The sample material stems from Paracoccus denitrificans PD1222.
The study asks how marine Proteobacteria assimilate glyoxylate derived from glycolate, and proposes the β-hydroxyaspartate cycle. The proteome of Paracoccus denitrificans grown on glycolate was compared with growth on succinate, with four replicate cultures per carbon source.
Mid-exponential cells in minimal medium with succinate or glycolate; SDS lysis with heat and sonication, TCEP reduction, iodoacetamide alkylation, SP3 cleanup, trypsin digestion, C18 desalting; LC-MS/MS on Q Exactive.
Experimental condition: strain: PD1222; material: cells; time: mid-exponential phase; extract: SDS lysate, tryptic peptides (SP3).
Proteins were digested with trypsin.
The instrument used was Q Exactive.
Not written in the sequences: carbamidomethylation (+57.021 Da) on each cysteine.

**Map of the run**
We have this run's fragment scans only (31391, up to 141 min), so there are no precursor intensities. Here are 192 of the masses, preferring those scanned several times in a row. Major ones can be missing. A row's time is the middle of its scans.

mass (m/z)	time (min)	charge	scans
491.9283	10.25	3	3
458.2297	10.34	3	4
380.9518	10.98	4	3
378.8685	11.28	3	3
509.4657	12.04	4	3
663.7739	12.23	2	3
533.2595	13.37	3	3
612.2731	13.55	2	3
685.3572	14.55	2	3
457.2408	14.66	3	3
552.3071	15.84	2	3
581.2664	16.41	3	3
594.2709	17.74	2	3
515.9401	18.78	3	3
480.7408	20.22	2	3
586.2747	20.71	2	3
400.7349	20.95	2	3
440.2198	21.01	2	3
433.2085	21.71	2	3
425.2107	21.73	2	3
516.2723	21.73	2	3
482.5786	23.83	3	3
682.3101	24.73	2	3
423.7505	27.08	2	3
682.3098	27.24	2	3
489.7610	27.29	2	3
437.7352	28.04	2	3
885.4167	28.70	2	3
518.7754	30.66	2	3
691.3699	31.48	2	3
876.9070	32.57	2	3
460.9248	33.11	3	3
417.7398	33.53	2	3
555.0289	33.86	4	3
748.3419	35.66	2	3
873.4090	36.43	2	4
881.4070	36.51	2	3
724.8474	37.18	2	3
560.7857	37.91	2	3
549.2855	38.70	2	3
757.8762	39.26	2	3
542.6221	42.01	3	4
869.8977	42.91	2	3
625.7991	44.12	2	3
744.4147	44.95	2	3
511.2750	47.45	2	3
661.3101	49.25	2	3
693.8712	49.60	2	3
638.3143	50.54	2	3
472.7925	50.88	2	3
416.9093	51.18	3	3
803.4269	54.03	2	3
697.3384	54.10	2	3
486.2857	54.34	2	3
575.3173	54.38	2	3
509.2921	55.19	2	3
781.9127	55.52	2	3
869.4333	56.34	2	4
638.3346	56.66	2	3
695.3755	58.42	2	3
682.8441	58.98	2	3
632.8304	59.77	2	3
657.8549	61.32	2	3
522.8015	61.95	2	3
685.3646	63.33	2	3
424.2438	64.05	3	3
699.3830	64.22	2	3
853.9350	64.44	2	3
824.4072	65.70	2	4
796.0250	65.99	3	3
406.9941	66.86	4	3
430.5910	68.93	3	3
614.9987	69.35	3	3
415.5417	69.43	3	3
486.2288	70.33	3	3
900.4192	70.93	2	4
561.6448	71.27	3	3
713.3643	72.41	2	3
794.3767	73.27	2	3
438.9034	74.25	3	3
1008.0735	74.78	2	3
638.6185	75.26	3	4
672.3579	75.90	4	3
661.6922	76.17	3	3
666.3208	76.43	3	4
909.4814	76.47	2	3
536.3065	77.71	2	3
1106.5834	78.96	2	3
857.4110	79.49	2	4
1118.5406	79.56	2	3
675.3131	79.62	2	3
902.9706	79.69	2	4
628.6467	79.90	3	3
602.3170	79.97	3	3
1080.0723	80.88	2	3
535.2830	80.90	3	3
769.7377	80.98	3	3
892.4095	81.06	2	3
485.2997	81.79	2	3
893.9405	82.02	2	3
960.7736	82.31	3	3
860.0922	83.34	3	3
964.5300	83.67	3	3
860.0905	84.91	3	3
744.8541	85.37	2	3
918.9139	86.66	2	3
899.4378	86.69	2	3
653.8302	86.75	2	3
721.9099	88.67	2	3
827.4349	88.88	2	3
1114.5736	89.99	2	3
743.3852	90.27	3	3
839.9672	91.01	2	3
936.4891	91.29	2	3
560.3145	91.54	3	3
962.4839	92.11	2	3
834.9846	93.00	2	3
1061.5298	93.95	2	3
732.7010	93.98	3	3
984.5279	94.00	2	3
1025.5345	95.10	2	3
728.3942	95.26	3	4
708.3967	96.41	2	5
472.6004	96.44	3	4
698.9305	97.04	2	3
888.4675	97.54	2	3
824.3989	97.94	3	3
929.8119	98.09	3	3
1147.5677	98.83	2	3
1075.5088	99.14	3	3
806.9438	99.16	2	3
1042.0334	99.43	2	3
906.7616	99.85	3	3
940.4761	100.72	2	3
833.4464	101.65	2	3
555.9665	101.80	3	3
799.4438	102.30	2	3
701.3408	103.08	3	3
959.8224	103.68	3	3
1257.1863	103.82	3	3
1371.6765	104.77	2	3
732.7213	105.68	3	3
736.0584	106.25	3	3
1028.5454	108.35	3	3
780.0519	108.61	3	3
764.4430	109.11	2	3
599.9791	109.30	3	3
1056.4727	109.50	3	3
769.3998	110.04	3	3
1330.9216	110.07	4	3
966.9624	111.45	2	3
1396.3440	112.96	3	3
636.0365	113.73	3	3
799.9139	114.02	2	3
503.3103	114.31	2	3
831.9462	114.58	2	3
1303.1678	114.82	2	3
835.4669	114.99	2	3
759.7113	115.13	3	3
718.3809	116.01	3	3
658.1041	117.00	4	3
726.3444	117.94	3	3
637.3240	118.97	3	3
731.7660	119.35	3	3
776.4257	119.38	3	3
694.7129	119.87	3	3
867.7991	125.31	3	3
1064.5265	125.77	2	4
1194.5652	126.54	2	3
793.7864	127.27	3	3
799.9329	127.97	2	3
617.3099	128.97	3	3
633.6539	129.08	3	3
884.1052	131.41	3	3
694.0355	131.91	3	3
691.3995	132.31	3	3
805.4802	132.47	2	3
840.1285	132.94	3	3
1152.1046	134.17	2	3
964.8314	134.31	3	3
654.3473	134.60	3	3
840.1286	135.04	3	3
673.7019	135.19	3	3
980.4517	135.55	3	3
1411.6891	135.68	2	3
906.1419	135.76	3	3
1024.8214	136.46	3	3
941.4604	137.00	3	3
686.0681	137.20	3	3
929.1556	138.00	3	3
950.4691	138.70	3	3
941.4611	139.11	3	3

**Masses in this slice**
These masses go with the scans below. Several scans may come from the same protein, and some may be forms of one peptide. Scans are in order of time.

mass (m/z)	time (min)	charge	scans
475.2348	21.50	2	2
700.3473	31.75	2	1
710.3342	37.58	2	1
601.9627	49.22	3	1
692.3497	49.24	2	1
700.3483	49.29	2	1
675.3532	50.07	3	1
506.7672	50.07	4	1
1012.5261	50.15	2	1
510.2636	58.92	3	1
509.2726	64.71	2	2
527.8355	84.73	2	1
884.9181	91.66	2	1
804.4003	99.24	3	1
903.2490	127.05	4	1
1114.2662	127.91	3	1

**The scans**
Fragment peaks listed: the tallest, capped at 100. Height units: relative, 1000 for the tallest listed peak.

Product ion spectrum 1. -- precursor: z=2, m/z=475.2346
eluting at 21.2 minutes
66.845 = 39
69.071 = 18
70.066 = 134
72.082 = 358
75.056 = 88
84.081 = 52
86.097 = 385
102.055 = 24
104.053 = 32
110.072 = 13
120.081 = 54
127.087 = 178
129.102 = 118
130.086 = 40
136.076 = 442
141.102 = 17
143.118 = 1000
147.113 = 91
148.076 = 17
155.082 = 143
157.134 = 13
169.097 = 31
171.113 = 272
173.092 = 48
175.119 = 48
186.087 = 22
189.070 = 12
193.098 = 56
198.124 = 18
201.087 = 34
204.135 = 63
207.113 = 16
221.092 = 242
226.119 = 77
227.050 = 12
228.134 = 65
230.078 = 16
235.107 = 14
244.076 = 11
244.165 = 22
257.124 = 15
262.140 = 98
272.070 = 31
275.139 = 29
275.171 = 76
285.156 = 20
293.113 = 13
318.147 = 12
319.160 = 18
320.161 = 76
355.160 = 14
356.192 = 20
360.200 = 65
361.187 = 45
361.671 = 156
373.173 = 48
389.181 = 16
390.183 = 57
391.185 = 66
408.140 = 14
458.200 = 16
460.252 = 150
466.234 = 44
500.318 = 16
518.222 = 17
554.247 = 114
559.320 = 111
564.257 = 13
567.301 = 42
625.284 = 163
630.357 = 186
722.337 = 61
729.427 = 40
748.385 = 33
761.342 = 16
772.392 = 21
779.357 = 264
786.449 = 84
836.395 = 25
Peak assignments:
147.113,y1+ +K
262.140,y2+ +D
391.185,y3+ +E
554.247,y4+ +Y
625.284,y5+ +A
722.337,y6+ +P
361.671,y6++
779.357,y7+ +G
390.183,y7++
171.113,b2+ +GI
228.134,b3+ +G
129.102,y1-H2O+
130.086,y1-NH3+
373.173,y3-H2O+
761.342,y7-H2O+
143.118,a2+
466.234,parent-H2O++
127.087,internal-GP-CO
141.102,internal-PA-CO
155.082,internal-GP
169.097,internal-PA
207.113,internal-AY-CO
226.119,internal-GPA
235.107,internal-AY
293.113,internal-YE
389.181,internal-GPAY
408.140,internal-YED
70.066,imm(P)
84.081,imm(K-NH3)
86.097,imm(L/I)
102.055,imm(E)
136.076,imm(Y)
Possible peptides:
1) GIGPAYEDK, probability 99%
Protein: Adenylosuccinate synthetase (purA, A1AZM1)
Likely also present: YGVAVGQAGK (2+), giving y2+ 204.135, b2+ 221.092, y3+ 275.171, b3+ 320.161, y5+ 460.252, y6+ 559.320, y7+ 630.357, y8+ 729.427, y9+ 786.449

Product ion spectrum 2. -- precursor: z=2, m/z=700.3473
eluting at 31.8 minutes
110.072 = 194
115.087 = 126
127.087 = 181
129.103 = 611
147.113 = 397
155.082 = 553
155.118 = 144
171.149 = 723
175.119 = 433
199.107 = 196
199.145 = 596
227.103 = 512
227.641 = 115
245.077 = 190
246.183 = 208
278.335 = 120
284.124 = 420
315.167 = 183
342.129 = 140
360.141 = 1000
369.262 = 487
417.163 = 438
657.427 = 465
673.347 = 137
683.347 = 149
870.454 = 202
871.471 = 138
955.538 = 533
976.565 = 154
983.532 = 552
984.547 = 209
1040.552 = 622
Peak assignments:
360.141,y3+ +PED
417.163,y4+ +G
369.262,b3+ +IVR
870.454,b7+
983.532,b8+ +I
1040.552,b9+ +G
245.077,y2-H2O+
342.129,y3-H2O+
976.565,b9-CH4SO+
955.538,a8+
284.124,internal-GPE
Possible peptides:
1) IVRPEQM[Oxidation]IGPED, probability 90%
Protein: Fumarate hydratase class II (fumC, A1B3A9)

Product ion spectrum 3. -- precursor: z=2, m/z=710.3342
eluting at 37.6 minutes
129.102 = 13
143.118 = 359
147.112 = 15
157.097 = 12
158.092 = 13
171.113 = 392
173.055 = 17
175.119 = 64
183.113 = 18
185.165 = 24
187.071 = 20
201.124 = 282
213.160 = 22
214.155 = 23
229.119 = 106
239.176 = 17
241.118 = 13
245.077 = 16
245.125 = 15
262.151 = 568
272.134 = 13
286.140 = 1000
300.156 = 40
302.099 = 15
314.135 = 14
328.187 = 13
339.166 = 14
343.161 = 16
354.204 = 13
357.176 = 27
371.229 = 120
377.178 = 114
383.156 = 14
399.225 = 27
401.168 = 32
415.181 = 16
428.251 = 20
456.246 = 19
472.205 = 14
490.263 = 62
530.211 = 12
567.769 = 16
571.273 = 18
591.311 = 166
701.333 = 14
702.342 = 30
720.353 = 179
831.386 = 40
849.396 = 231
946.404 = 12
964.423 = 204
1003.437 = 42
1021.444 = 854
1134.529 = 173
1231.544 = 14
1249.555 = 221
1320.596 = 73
Peak assignments:
175.119,y1+ +R
262.151,y2+ +S
377.178,y3+ +D
490.263,y4+ +L
591.311,y5+ +T
720.353,y6+ +E
849.396,y7+ +E
964.423,y8+ +D
1021.444,y9+ +G
1134.529,y10+ +L
567.769,y10++
1249.555,y11+ +D
1320.596,y12+ +A
171.113,b2+ +VA
286.140,b3+ +D
399.225,b4+ +L
456.246,b5+ +G
571.273,b6+ +D
158.092,y1-NH3+
245.125,y2-NH3+
702.342,y6-H2O+
831.386,y7-H2O+
946.404,y8-H2O+
1003.437,y9-H2O+
1231.544,y11-H2O+
143.118,a2+
371.229,a4+
428.251,a5+
701.333,parent-H2O++
173.055,internal-GD
187.071,internal-AD
201.124,internal-DL-CO
229.119,internal-DL
245.077,internal-DE
300.156,internal-ADL
302.099,internal-GDE
357.176,internal-ADLG
401.168,internal-DLGD
415.181,internal-LGDE
Possible peptides:
1) VADLGDEETLDSR, probability 99%
Protein: Adenylosuccinate synthetase (purA, A1AZM1)

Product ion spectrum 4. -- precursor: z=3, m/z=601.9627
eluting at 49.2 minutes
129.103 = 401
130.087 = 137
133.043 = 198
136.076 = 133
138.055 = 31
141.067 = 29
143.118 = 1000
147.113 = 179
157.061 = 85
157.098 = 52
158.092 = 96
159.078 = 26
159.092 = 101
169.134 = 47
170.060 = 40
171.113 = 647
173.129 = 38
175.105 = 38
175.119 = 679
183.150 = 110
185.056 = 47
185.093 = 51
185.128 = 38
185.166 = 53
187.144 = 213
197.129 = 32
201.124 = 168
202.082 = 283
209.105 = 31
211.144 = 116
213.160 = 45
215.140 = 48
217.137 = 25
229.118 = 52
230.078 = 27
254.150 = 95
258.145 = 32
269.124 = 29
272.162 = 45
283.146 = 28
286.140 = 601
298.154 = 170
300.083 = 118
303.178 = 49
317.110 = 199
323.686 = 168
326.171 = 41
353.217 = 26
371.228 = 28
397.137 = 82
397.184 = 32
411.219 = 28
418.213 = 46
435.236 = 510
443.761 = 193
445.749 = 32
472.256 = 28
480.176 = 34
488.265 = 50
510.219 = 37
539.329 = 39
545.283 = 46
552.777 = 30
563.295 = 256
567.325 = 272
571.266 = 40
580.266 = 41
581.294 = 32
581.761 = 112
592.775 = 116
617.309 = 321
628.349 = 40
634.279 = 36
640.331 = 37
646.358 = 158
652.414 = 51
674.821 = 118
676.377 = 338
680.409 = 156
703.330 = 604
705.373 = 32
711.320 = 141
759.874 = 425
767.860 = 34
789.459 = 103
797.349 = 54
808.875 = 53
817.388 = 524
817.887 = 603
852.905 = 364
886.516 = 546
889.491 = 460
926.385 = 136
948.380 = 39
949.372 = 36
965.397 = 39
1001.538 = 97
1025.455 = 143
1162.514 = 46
Relative to scan 3, this peptide measures about 384.21 Da heavier. The peaks in common include scan 3's b2+, b3+ and y1+. Moved by the same mass, divided by the ion's charge: scan 3's y2+ to 646.358 (y5+ here), y10++ to 759.874 (y13++ here).
Peak assignments:
175.119,y1+ +R
646.358,y5+
323.686,y5++
488.265,y8++ +TLD
617.309,y10++ +EE
674.821,y11++ +D
703.330,y12++ +G
759.874,y13++ +L
817.388,y14++ +D
852.905,y15++ +A
171.113,b2+ +VA
286.140,b3+ +D
158.092,y1-NH3+
628.349,y5-H2O+
808.875,y14-NH3++
143.118,a2+
258.145,a3+
187.144,internal-TL-CO
197.129,internal-TL-H2O
201.124,internal-DL-CO
215.140,internal-TL
229.118,internal-DL
817.887,y14++ isotope
Possible peptides:
1) VADLGDEETLDSRLDR, probability 99%
Protein: Adenylosuccinate synthetase (purA, A1AZM1)

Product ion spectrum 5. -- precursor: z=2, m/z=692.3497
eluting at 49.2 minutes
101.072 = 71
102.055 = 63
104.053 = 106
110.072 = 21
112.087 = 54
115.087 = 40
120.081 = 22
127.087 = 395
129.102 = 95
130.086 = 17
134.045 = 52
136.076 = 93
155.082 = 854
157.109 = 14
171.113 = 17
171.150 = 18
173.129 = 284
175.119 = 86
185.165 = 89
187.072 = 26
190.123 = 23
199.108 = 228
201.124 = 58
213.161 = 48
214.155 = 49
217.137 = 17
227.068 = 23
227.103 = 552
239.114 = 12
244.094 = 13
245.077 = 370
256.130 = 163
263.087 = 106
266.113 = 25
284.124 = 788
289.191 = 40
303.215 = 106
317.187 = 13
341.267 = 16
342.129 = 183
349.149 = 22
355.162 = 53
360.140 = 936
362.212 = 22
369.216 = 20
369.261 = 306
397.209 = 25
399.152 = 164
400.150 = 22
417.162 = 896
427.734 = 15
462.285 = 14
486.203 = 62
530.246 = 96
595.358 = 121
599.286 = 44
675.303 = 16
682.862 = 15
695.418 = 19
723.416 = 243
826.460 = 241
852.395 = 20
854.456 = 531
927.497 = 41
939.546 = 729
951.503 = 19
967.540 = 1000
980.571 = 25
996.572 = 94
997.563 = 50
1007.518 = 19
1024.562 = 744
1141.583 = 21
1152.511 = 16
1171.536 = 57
Against scan 2, this peptide measures about 16.00 Da lighter. Recurring here: scan 2's b3+, y3+ and y4+. Shifted by that mass: scan 2's b7+ to 854.456, b8+ to 967.540, b9+ to 1024.562.
Peak assignments:
134.045,y1+ +D
263.087,y2+ +E
360.140,y3+ +P
417.162,y4+ +G
530.246,y5+ +I
1171.536,y10+
213.161,b2+ +IV
369.261,b3+ +R
595.358,b5+ +PE
723.416,b6+ +Q
362.212,b6++
854.456,b7+ +M
427.734,b7++
967.540,b8+ +I
1024.562,b9+ +G
245.077,y2-H2O+
342.129,y3-H2O+
399.152,y4-H2O+
185.165,a2+
341.267,a3+
695.418,a6+
826.460,a7+
939.546,a8+
996.572,a9+
127.087,internal-GP-CO
155.082,internal-GP
171.113,internal-IG
199.108,internal-PE-CO
227.103,internal-PE
266.113,internal-GPE-H2O
284.124,internal-GPE
355.162,internal-PEQ
397.209,internal-IGPE
486.203,internal-PEQM
599.286,internal-PEQMI
101.072,imm(Q)
102.055,imm(E)
104.053,imm(M)
112.087,imm(R-NH3)
Possible peptides:
1) IVRPEQMIGPED, probability 99%
Protein: Fumarate hydratase class II (fumC, A1B3A9)

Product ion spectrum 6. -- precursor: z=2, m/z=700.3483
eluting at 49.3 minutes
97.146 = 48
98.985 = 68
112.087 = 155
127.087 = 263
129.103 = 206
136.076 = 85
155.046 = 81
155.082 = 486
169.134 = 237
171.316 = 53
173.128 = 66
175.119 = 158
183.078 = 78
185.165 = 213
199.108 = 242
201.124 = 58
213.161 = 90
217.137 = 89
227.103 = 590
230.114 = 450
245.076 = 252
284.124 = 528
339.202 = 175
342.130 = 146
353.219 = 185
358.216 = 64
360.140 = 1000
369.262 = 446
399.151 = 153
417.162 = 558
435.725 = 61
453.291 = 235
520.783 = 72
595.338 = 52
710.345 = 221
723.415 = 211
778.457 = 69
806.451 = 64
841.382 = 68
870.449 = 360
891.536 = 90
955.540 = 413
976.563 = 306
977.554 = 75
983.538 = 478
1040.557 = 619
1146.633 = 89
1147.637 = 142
The same precursor as scan 2, but 18 min later. Recurring here: scan 2's b3+, b7+, b8+, b9+, y3+ and y4+.
Peak assignments:
360.140,y3+ +PED
417.162,y4+ +G
213.161,b2+ +IV
369.262,b3+ +R
723.415,b6+ +PEQ
870.449,b7+ +M[Oxidation]
435.725,b7++
983.538,b8+ +I
1040.557,b9+ +G
520.783,b9++
245.076,y2-H2O+
342.130,y3-H2O+
399.151,y4-H2O+
806.451,b7-CH4SO+
976.563,b9-CH4SO+
185.165,a2+
955.540,a8+
127.087,internal-GP-CO
155.082,internal-GP
199.108,internal-PE-CO
227.103,internal-PE
284.124,internal-GPE
112.087,imm(R-NH3)
Possible peptides:
1) IVRPEQM[Oxidation]IGPED, probability 99%
Protein: Fumarate hydratase class II (fumC, A1B3A9)

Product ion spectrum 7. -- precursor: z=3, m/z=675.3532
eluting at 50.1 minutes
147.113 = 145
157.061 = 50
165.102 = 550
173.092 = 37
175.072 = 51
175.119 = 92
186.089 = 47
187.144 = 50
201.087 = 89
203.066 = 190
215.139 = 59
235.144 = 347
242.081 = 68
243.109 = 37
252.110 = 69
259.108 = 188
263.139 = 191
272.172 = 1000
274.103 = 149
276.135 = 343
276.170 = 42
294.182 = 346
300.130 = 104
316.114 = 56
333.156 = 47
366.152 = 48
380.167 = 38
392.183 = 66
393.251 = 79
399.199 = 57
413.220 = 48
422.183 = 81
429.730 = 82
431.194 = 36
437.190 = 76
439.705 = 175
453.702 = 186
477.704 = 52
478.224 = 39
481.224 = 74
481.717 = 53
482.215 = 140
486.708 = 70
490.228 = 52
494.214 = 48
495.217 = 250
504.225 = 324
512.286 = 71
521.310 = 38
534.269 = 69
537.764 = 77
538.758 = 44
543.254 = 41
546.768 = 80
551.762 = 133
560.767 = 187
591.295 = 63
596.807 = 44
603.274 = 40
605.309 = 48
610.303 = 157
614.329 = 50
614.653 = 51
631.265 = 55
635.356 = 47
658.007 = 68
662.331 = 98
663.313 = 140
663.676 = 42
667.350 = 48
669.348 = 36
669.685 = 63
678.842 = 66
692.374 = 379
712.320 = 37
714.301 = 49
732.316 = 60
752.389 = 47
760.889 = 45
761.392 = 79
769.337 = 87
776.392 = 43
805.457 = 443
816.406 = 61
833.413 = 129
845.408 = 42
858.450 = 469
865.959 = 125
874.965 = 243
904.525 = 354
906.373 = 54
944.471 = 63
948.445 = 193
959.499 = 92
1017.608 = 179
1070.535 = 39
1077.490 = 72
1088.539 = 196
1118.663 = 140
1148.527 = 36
Peak assignments:
147.113,y1+ +K
294.182,y2+ +F
393.251,y3+ +V
521.310,y4+ +Q
635.356,y5+ +N
692.374,y6+ +G
805.457,y7+ +I
904.525,y8+ +V
1017.608,y9+ +L
1118.663,y10+ +T
874.965,y17++
276.135,b2+ +FQ
333.156,b3+ +G
712.320,b7+
769.337,b8+ +G
453.702,b9++ +H
504.225,b10++ +T
560.767,b11++ +L
610.303,b12++ +V
816.406,b16++
276.170,y2-H2O+
865.959,y17-H2O++
259.108,b2-NH3+
495.217,b10-H2O++
551.762,b11-H2O++
669.348,parent-H2O+++
669.685,parent-NH3+++
243.109,internal-QGG
252.110,internal-GGH
300.130,internal-GNQ
366.152,internal-GGHN
380.167,internal-QGGH
399.199,internal-GNQV
Possible peptides:
1) FQGGHNAGHTLVIGNQVFK, probability 99%
Protein: Adenylosuccinate synthetase (purA, A1AZM1)
Likely also present: SDAEDGLEFDPR (2+), giving y1+ 175.119, b2+ 203.066, y2+ 272.172, b3+ 274.103, y4+ 534.269, y5+ 663.313, y6+ 776.392, y7+ 833.413, y8+ 948.445, y9+ 1077.490, y10+ 1148.527

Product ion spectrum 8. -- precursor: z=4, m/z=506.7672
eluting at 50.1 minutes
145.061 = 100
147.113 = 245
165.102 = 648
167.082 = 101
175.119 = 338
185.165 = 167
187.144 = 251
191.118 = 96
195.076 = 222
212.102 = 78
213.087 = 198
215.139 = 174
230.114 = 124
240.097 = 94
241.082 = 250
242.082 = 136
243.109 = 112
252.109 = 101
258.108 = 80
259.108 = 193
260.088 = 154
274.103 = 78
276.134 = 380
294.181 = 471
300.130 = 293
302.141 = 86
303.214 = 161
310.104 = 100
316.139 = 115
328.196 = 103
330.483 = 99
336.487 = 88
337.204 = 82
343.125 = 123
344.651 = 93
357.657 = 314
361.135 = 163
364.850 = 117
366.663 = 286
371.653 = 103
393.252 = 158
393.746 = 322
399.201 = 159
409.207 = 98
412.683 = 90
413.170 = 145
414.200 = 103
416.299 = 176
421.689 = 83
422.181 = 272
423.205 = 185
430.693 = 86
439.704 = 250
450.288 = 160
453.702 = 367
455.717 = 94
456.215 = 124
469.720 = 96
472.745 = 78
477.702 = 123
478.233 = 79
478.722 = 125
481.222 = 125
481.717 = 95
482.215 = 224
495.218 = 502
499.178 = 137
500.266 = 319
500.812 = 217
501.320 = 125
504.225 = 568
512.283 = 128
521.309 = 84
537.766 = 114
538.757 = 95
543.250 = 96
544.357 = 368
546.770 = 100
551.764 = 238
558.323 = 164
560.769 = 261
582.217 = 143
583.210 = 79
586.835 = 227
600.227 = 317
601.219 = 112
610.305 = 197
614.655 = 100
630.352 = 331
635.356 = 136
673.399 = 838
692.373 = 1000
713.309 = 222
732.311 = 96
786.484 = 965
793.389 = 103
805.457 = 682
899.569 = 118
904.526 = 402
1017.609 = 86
The same neutral mass as scan 7, in a different charge state and at about the same time. Shared peaks include that scan's y2+, y3+, y4+, y5+, y6+, y7+, y8+ and y9+.
Peak assignments:
147.113,y1+ +K
294.181,y2+ +F
393.252,y3+ +V
521.309,y4+ +Q
635.356,y5+ +N
692.373,y6+ +G
805.457,y7+ +I
904.526,y8+ +V
1017.609,y9+ +L
276.134,b2+ +FQ
453.702,b9++
504.225,b10++ +T
336.487,b10+++
560.769,b11++ +L
610.305,b12++ +V
259.108,b2-NH3+
495.218,b10-H2O++
551.764,b11-H2O++
243.109,internal-QGG
252.109,internal-GGH
300.130,internal-GNQ
399.201,internal-GNQV
Possible peptides:
1) FQGGHNAGHTLVIGNQVFK, probability 99%
Protein: Adenylosuccinate synthetase (purA, A1AZM1)

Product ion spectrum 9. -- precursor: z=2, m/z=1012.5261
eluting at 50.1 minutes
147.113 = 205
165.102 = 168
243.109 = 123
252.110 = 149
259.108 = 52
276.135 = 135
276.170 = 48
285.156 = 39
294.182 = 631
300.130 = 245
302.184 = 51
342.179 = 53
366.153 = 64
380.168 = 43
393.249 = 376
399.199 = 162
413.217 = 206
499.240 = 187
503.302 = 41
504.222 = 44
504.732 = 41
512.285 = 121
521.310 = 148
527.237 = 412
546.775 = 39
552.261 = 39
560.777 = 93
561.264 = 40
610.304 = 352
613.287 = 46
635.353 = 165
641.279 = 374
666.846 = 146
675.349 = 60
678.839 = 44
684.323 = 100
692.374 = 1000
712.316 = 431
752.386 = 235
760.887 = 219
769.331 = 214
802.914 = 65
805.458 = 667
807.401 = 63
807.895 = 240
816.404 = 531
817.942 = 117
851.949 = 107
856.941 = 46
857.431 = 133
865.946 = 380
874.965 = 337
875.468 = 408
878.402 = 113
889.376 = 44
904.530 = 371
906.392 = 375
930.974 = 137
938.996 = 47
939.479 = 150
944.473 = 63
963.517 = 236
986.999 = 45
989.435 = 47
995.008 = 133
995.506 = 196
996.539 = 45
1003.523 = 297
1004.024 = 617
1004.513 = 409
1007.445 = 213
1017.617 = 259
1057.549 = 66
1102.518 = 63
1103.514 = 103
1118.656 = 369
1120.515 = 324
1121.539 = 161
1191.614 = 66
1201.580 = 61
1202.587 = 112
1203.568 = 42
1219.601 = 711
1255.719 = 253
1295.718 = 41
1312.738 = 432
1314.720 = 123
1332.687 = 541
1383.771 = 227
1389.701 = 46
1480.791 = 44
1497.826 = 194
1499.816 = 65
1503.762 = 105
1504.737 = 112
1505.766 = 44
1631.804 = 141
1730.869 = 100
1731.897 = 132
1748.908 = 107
The same neutral mass as scan 7, at another charge and at about the same time. Recurring here: that scan's y4+, y5+, y6+, y7+, y8+, y9+, y10+ and y17++.
Peak assignments:
147.113,y1+ +K
294.182,y2+ +F
393.249,y3+ +V
521.310,y4+ +Q
635.353,y5+ +N
692.374,y6+ +G
805.458,y7+ +I
904.530,y8+ +V
1017.617,y9+ +L
1118.656,y10+ +T
1255.719,y11+ +H
1312.738,y12+ +G
1383.771,y13+ +A
1497.826,y14+ +N
817.942,y15++ +H
1748.908,y17+ +GG
874.965,y17++
938.996,y18++ +Q
276.135,b2+ +FQ
527.237,b5+ +GGH
641.279,b6+ +N
712.316,b7+ +A
769.331,b8+ +G
906.392,b9+ +H
1007.445,b10+ +T
504.222,b10++
1120.515,b11+ +L
560.777,b11++
1219.601,b12+ +V
610.304,b12++
1332.687,b13+ +I
666.846,b13++
1389.701,b14+ +G
1503.762,b15+ +N
752.386,b15++
1631.804,b16+ +Q
816.404,b16++
1730.869,b17+ +V
865.946,b17++
939.479,b18++ +F
276.170,y2-H2O+
503.302,y4-H2O+
675.349,y6-NH3+
1295.718,y12-NH3+
1480.791,y14-NH3+
1731.897,y17-NH3+
259.108,b2-NH3+
889.376,b9-NH3+
989.435,b10-H2O+
1102.518,b11-H2O+
1103.514,b11-NH3+
552.261,b11-NH3++
1201.580,b12-H2O+
1202.587,b12-NH3+
807.401,b16-H2O++
807.895,b16-NH3++
856.941,b17-H2O++
857.431,b17-NH3++
930.974,b18-NH3++
499.240,a5+
613.287,a6+
684.323,a7+
878.402,a9+
1003.523,parent-H2O++
1004.024,parent-NH3++
243.109,internal-NQ
252.110,internal-HN
285.156,internal-IGN
300.130,internal-GNQ
342.179,internal-NQV
366.153,internal-GGHN
380.168,internal-QGGH
399.199,internal-GNQV
413.217,internal-IGNQ
875.468,y17++ isotope
Possible peptides:
1) FQGGHNAGHTLVIGNQVFK, probability 99%
Protein: Adenylosuccinate synthetase (purA, A1AZM1)

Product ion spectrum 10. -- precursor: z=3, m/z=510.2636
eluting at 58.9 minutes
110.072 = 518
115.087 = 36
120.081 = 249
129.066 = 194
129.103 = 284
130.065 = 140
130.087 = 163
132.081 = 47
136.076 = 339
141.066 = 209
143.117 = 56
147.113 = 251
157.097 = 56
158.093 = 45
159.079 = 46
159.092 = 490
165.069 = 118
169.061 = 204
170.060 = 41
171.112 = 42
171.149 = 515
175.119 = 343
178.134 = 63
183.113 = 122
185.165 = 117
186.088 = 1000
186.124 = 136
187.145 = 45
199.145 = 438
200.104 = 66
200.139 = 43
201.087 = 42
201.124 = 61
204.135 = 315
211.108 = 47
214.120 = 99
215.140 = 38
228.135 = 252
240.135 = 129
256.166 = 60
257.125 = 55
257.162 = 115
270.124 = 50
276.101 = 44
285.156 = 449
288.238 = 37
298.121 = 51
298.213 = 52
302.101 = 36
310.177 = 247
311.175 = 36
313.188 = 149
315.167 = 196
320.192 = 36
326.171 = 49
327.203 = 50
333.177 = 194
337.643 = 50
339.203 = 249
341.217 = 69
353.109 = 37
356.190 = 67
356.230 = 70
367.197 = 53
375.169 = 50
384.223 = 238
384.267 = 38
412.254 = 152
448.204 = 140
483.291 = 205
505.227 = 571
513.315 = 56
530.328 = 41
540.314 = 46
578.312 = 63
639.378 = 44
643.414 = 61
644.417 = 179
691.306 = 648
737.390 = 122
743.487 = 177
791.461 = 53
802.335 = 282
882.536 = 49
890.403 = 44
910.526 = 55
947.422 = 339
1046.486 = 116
Peak assignments:
147.113,y1+ +K
204.135,y2+ +G
333.177,y3+ +E
448.204,y4+ +D
505.227,y5+ +G
691.306,y6+ +W
890.403,y8+ +AQ
947.422,y9+ +G
1046.486,y10+ +V
186.088,b2+ +AN
285.156,b3+ +V
384.223,b4+ +V
483.291,b5+ +V
639.378,b7+ +VG
129.103,y1-H2O+
130.087,y1-NH3+
186.124,y2-H2O+
315.167,y3-H2O+
337.643,y6-NH3++
802.335,y7-NH3+
169.061,b2-NH3+
367.197,b4-NH3+
158.093,a2+
257.162,a3+
356.230,a4+
129.066,internal-GA
157.097,internal-VG
171.149,internal-VV-CO
199.145,internal-VV
200.104,internal-AQ
214.120,internal-NV
228.135,internal-VGA
256.166,internal-VVG
257.125,internal-GAQ
298.213,internal-VVV
302.101,internal-GDE
313.188,internal-NVV
327.203,internal-VVGA
412.254,internal-NVVV
159.092,imm(W)
Possible peptides:
1) ANVVVVGAQWGDEGK, probability 99%
Protein: Adenylosuccinate synthetase (purA, A1AZM1)

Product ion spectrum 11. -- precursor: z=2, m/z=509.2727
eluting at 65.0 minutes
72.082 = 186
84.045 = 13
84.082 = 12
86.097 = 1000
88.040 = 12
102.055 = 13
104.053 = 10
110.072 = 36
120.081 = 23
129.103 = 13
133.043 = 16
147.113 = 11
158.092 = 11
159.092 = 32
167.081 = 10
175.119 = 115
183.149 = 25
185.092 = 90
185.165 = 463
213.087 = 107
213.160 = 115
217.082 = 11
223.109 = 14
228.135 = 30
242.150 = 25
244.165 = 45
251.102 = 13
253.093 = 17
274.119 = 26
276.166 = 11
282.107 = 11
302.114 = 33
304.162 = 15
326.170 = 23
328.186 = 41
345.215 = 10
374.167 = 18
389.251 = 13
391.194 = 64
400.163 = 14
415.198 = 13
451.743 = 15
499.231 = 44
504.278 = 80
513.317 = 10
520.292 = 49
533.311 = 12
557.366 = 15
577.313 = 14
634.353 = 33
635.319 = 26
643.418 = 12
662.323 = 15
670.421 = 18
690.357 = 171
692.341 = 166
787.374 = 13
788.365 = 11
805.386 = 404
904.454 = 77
Peak assignments:
175.119,y1+ +R
304.162,y2+ +E
391.194,y3+ +S
504.278,y4+ +L
690.357,y5+ +W
805.386,y6+ +D
904.454,y7+ +V
213.160,b2+ +IV
328.186,b3+ +D
158.092,y1-NH3+
374.167,y3-NH3+
787.374,y6-H2O+
788.365,y6-NH3+
185.165,a2+
217.082,internal-SE
274.119,internal-DW-CO
302.114,internal-DW
415.198,internal-DWL
72.082,imm(V)
84.045,imm(E-H2O)
86.097,imm(L/I)
88.040,imm(D)
102.055,imm(E)
159.092,imm(W)
Possible peptides:
1) IVDWLSER, probability 99%
Protein: Adenylosuccinate synthetase (purA, A1AZM1)

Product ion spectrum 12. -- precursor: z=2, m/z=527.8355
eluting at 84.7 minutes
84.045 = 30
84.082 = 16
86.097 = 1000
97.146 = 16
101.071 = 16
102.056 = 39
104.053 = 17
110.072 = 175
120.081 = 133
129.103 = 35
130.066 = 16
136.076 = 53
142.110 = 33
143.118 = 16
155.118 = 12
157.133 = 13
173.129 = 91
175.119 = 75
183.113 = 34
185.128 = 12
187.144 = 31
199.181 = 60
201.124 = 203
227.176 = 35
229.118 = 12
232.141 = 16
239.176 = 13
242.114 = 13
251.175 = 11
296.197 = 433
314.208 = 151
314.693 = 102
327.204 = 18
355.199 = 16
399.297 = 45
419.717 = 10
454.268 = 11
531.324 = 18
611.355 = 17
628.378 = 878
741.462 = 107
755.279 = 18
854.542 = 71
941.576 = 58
Peak assignments:
175.119,y1+ +R
531.324,y5+
628.378,y6+ +P
314.693,y6++
741.462,y7+ +L
854.542,y8+ +L
941.576,y9+ +S
201.124,b2+ +LS
314.208,b3+ +L
611.355,y6-NH3+
183.113,b2-H2O+
296.197,b3-H2O+
173.129,a2+
199.181,internal-LL-CO
227.176,internal-LL
242.114,internal-PSG
355.199,internal-LPSG
454.268,internal-PSGIV
86.097,imm(L/I)
Possible peptides:
1) LSLLPSGIVR, probability 99%
Protein: Adenylosuccinate synthetase (purA, A1AZM1)

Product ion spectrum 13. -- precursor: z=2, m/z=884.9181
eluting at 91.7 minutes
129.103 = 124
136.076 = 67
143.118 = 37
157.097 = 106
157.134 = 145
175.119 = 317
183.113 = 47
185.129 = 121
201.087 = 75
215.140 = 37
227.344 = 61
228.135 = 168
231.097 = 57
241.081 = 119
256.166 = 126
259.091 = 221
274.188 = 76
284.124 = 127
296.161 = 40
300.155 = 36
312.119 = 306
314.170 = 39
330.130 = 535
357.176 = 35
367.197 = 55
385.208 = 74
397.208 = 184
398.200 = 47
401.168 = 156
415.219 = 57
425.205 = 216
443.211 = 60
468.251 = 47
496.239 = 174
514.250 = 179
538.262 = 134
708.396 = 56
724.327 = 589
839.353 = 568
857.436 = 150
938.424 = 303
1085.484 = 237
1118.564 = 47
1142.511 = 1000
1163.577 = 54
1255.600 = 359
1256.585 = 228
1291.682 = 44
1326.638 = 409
Peak assignments:
175.119,y1+ +R
538.262,y4+ +TFD
724.327,y6+ +GE
839.353,y7+ +D
938.424,y8+ +V
1085.484,y9+ +F
1142.511,y10+ +G
1255.600,y11+ +L
1326.638,y12+ +A
259.091,b2+ +EE
330.130,b3+ +A
443.211,b4+ +I
514.250,b5+ +A
241.081,b2-H2O+
312.119,b3-H2O+
425.205,b4-H2O+
496.239,b5-H2O+
231.097,a2+
415.219,a4+
157.134,internal-AI-CO
185.129,internal-AI
201.087,internal-EA
256.166,internal-AIA
296.161,internal-EAI-H2O
314.170,internal-EAI
385.208,internal-EAIA
401.168,internal-VDGE
Possible peptides:
1) EEAIALGFVDGETFDR, probability 90%
Protein: Fumarate hydratase class II (fumC, A1B3A9)

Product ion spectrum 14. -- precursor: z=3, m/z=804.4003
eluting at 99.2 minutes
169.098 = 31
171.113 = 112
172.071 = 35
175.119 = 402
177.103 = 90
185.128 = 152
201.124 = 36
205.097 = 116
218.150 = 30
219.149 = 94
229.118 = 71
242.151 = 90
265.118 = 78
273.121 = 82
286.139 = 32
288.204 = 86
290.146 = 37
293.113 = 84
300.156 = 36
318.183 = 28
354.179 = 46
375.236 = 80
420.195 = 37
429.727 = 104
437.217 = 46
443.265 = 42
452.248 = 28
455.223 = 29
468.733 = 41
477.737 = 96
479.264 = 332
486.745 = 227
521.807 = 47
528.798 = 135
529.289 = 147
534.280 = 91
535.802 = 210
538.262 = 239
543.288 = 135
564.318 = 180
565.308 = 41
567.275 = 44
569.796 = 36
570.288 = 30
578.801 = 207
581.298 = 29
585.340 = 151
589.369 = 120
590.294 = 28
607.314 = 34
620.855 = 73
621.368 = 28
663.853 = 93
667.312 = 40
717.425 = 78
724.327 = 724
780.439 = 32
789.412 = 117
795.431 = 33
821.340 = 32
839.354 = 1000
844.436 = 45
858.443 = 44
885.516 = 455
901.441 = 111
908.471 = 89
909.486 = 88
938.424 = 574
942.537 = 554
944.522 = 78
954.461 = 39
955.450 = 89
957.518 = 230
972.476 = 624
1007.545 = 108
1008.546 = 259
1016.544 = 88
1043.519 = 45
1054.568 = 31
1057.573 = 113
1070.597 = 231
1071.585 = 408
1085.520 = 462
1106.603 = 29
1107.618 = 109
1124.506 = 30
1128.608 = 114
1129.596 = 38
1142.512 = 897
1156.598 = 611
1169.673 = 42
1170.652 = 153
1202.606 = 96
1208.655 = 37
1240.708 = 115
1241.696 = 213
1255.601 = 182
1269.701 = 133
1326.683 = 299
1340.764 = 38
Relative to scan 13, this peptide measures about 642.36 Da heavier. Shared peaks include scan 13's y1+, y4+, y6+, y7+, y8+, y10+ and y11+. Shifted by that mass: that scan's b2+ to 901.441 (b8+ here), b3+ to 972.476 (b9+ here), b5+ to 1156.598 (b11+ here).
Peak assignments:
175.119,y1+ +R
290.146,y2+ +D
437.217,y3+ +F
538.262,y4+ +T
667.312,y5+ +E
724.327,y6+ +G
839.354,y7+ +D
938.424,y8+ +V
1142.512,y10+ +GF
1255.601,y11+ +L
172.071,b2+ +NG
273.121,b3+ +T
901.441,b8+
972.476,b9+ +A
486.745,b9++
543.288,b10++ +I
1156.598,b11+ +A
578.801,b11++
1269.701,b12+ +L
663.853,b13++ +G
844.436,b16++ +FVD
420.195,y3-NH3+
821.340,y7-H2O+
1124.506,y10-H2O+
954.461,b9-H2O+
955.450,b9-NH3+
477.737,b9-H2O++
534.280,b10-H2O++
569.796,b11-H2O++
570.288,b11-NH3++
1128.608,a11+
171.113,internal-LG
177.103,internal-GF-CO
185.128,internal-AI
205.097,internal-GF
242.151,internal-ALG
318.183,internal-LGF
Possible peptides:
1) NGTTLREEAIALGFVDGETFDR, probability 99%
Protein: Fumarate hydratase class II (fumC, A1B3A9)
Likely also present: VGAGNTVVELVDAYAK (2+), giving y2+ 218.150, y4+ 452.248, y5+ 567.275, y8+ 908.471, y9+ 1007.545

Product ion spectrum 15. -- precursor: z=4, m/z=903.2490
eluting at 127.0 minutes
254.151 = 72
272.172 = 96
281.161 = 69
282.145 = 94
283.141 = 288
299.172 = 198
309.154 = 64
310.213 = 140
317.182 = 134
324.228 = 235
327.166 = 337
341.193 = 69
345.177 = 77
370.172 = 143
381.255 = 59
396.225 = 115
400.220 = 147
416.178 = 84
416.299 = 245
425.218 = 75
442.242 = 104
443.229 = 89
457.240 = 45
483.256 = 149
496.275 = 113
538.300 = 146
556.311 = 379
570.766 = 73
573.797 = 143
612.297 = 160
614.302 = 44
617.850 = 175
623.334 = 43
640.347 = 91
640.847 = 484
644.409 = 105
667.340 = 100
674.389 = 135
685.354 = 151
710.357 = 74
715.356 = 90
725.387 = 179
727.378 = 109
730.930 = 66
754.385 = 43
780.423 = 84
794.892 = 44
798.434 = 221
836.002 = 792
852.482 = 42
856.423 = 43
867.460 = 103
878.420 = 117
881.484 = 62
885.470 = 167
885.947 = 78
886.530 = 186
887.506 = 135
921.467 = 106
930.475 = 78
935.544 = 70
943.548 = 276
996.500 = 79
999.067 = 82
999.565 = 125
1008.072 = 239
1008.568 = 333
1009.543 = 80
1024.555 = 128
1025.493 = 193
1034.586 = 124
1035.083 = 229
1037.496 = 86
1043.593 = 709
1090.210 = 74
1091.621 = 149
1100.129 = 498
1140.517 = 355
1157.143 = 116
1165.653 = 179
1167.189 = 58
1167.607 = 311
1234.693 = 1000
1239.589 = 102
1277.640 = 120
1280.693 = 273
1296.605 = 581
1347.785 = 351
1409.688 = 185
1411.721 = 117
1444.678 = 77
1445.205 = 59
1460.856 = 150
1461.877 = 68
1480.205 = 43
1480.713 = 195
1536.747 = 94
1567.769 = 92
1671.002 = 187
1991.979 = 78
Peak assignments:
416.299,y3+ +KLR
644.409,y5+ +LD
887.506,y7+ +QD
1024.555,y8+ +H
1234.693,y10+ +PL
617.850,y10++
1347.785,y11+ +L
674.389,y11++
1460.856,y12+ +I
730.930,y12++
1671.002,y14+ +PL
836.002,y14++
886.530,y15++ +T
943.548,y16++ +N
1008.072,y17++ +E
1043.593,y18++ +A
1100.129,y19++ +I
1165.653,y20++ +M
400.220,b4+
457.240,b5+ +G
556.311,b6+ +V
685.354,b7+ +E
798.434,b8+ +I
885.470,b9+ +S
1167.607,b12+ +PAN
1280.693,b13+ +L
1411.721,b14+ +M
999.067,y17-H2O++
999.565,y17-NH3++
1034.586,y18-H2O++
1035.083,y18-NH3++
1091.621,y19-NH3++
1157.143,y20-NH3++
254.151,b3-H2O+
538.300,b6-H2O+
667.340,b7-H2O+
780.423,b8-H2O+
867.460,b9-H2O+
283.141,internal-PAN
299.172,internal-ANL
324.228,internal-PLI
370.172,internal-SPAN
396.225,internal-PANL
416.178,internal-AENT
640.347,internal-PANLMI
1008.568,y17++ isotope
Possible peptides:
1) LSAQGVEISPANLMIAENTPLILPLHQDLDKLR, probability 99%
Protein: Adenylosuccinate synthetase (purA, A1AZM1)
Likely also present: GTSVPVLADGSQAAVHMPVDLSALGVDFYCITGHK (4+), giving y3+ 341.193, b4+ 345.177, y4+ 442.242, y6+ 715.356, y7+ 878.420, y8+ 1025.493, y9+ 1140.517, y10+ 1239.589, y11+ 1296.605, y12+ 1409.688, y14+ 1567.769

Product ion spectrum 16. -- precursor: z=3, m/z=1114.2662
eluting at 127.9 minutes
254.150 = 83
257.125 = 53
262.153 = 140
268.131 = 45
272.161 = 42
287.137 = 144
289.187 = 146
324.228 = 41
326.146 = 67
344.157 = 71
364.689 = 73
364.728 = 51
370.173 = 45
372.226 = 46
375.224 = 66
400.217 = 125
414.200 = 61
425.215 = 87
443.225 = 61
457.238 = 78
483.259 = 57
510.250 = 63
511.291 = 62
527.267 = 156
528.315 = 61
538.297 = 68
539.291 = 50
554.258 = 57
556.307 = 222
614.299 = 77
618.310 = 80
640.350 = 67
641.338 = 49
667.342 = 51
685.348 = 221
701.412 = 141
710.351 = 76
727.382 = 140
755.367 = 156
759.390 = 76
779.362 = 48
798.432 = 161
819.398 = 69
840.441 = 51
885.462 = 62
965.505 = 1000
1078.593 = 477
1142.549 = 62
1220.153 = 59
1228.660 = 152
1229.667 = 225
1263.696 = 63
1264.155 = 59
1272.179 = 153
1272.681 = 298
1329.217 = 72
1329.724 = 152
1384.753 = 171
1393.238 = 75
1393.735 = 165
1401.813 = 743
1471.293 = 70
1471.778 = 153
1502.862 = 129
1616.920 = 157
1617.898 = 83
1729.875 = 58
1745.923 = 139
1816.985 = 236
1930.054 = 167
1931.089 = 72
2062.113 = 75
Relative to scan 15, this peptide measures about 269.19 Da lighter. Recurring here: scan 15's b4+, b5+, b6+, b7+, b8+ and b9+. Moved by the same mass, divided by the ion's charge: that scan's y5+ to 375.224 (y3+ here), y7+ to 618.310 (y5+ here), y8+ to 755.367 (y6+ here), y10+ to 965.505 (y8+ here), y10++ to 483.259 (y8++ here).
Peak assignments:
375.224,y3+ +LDK
618.310,y5+ +QD
755.367,y6+ +H
965.505,y8+ +PL
483.259,y8++
1078.593,y9+ +L
1401.813,y12+ +PLI
701.412,y12++
1502.862,y13+ +T
1616.920,y14+ +N
1745.923,y15+ +E
1816.985,y16+ +A
1930.054,y17+ +I
1228.660,y22++
1272.179,y23++ +S
1393.238,y25++ +EI
1471.293,y27++ +GV
272.161,b3+ +LSA
400.217,b4+ +Q
457.238,b5+ +G
556.307,b6+ +V
685.348,b7+ +E
798.432,b8+ +I
885.462,b9+ +S
1220.153,y22-NH3++
1384.753,y25-NH3++
254.150,b3-H2O+
538.297,b6-H2O+
539.291,b6-NH3+
667.342,b7-H2O+
1393.735,b14-H2O+
372.226,a4+
528.315,a6+
257.125,internal-AQG
287.137,internal-SAQ
324.228,internal-PLI
344.157,internal-SAQG
370.173,internal-SPAN
414.200,internal-QGVE
527.267,internal-PANLM
640.350,internal-PANLMI
1272.681,y23++ isotope
Possible peptides:
1) LSAQGVEISPANLMIAENTPLILPLHQDLDK, probability 99%
Protein: Adenylosuccinate synthetase (purA, A1AZM1)

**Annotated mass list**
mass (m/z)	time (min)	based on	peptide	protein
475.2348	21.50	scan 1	GIGPAYEDK	purA
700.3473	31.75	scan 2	IVRPEQM[Oxidation]IGPED	fumC
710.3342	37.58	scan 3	VADLGDEETLDSR	purA
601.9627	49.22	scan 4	VADLGDEETLDSRLDR	purA
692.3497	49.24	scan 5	IVRPEQMIGPED	fumC
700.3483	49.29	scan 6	IVRPEQM[Oxidation]IGPED	fumC
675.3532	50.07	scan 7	FQGGHNAGHTLVIGNQVFK	purA
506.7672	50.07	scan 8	FQGGHNAGHTLVIGNQVFK	purA
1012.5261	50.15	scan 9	FQGGHNAGHTLVIGNQVFK	purA
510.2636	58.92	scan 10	ANVVVVGAQWGDEGK	purA
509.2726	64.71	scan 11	IVDWLSER	purA
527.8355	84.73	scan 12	LSLLPSGIVR	purA
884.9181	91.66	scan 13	EEAIALGFVDGETFDR	fumC
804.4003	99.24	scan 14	NGTTLREEAIALGFVDGETFDR	fumC
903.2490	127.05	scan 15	LSAQGVEISPANLMIAENTPLILPLHQDLDKLR	purA
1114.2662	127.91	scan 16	LSAQGVEISPANLMIAENTPLILPLHQDLDK	purA

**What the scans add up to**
- Scans 1, 3, 4, 7, 8, 9, 10, 11, 12, 15 and 16: 9 peptides of Adenylosuccinate synthetase (purA, A1AZM1). These scans cover residues 2-16, 19-26, 33-61, 86-118, 133-141 and 149-164 of its 430 residues.
- Scans 2, 5, 6, 13 and 14: 3 peptides of Fumarate hydratase class II (fumC, A1B3A9). These scans cover residues 432-465 of its 465 residues.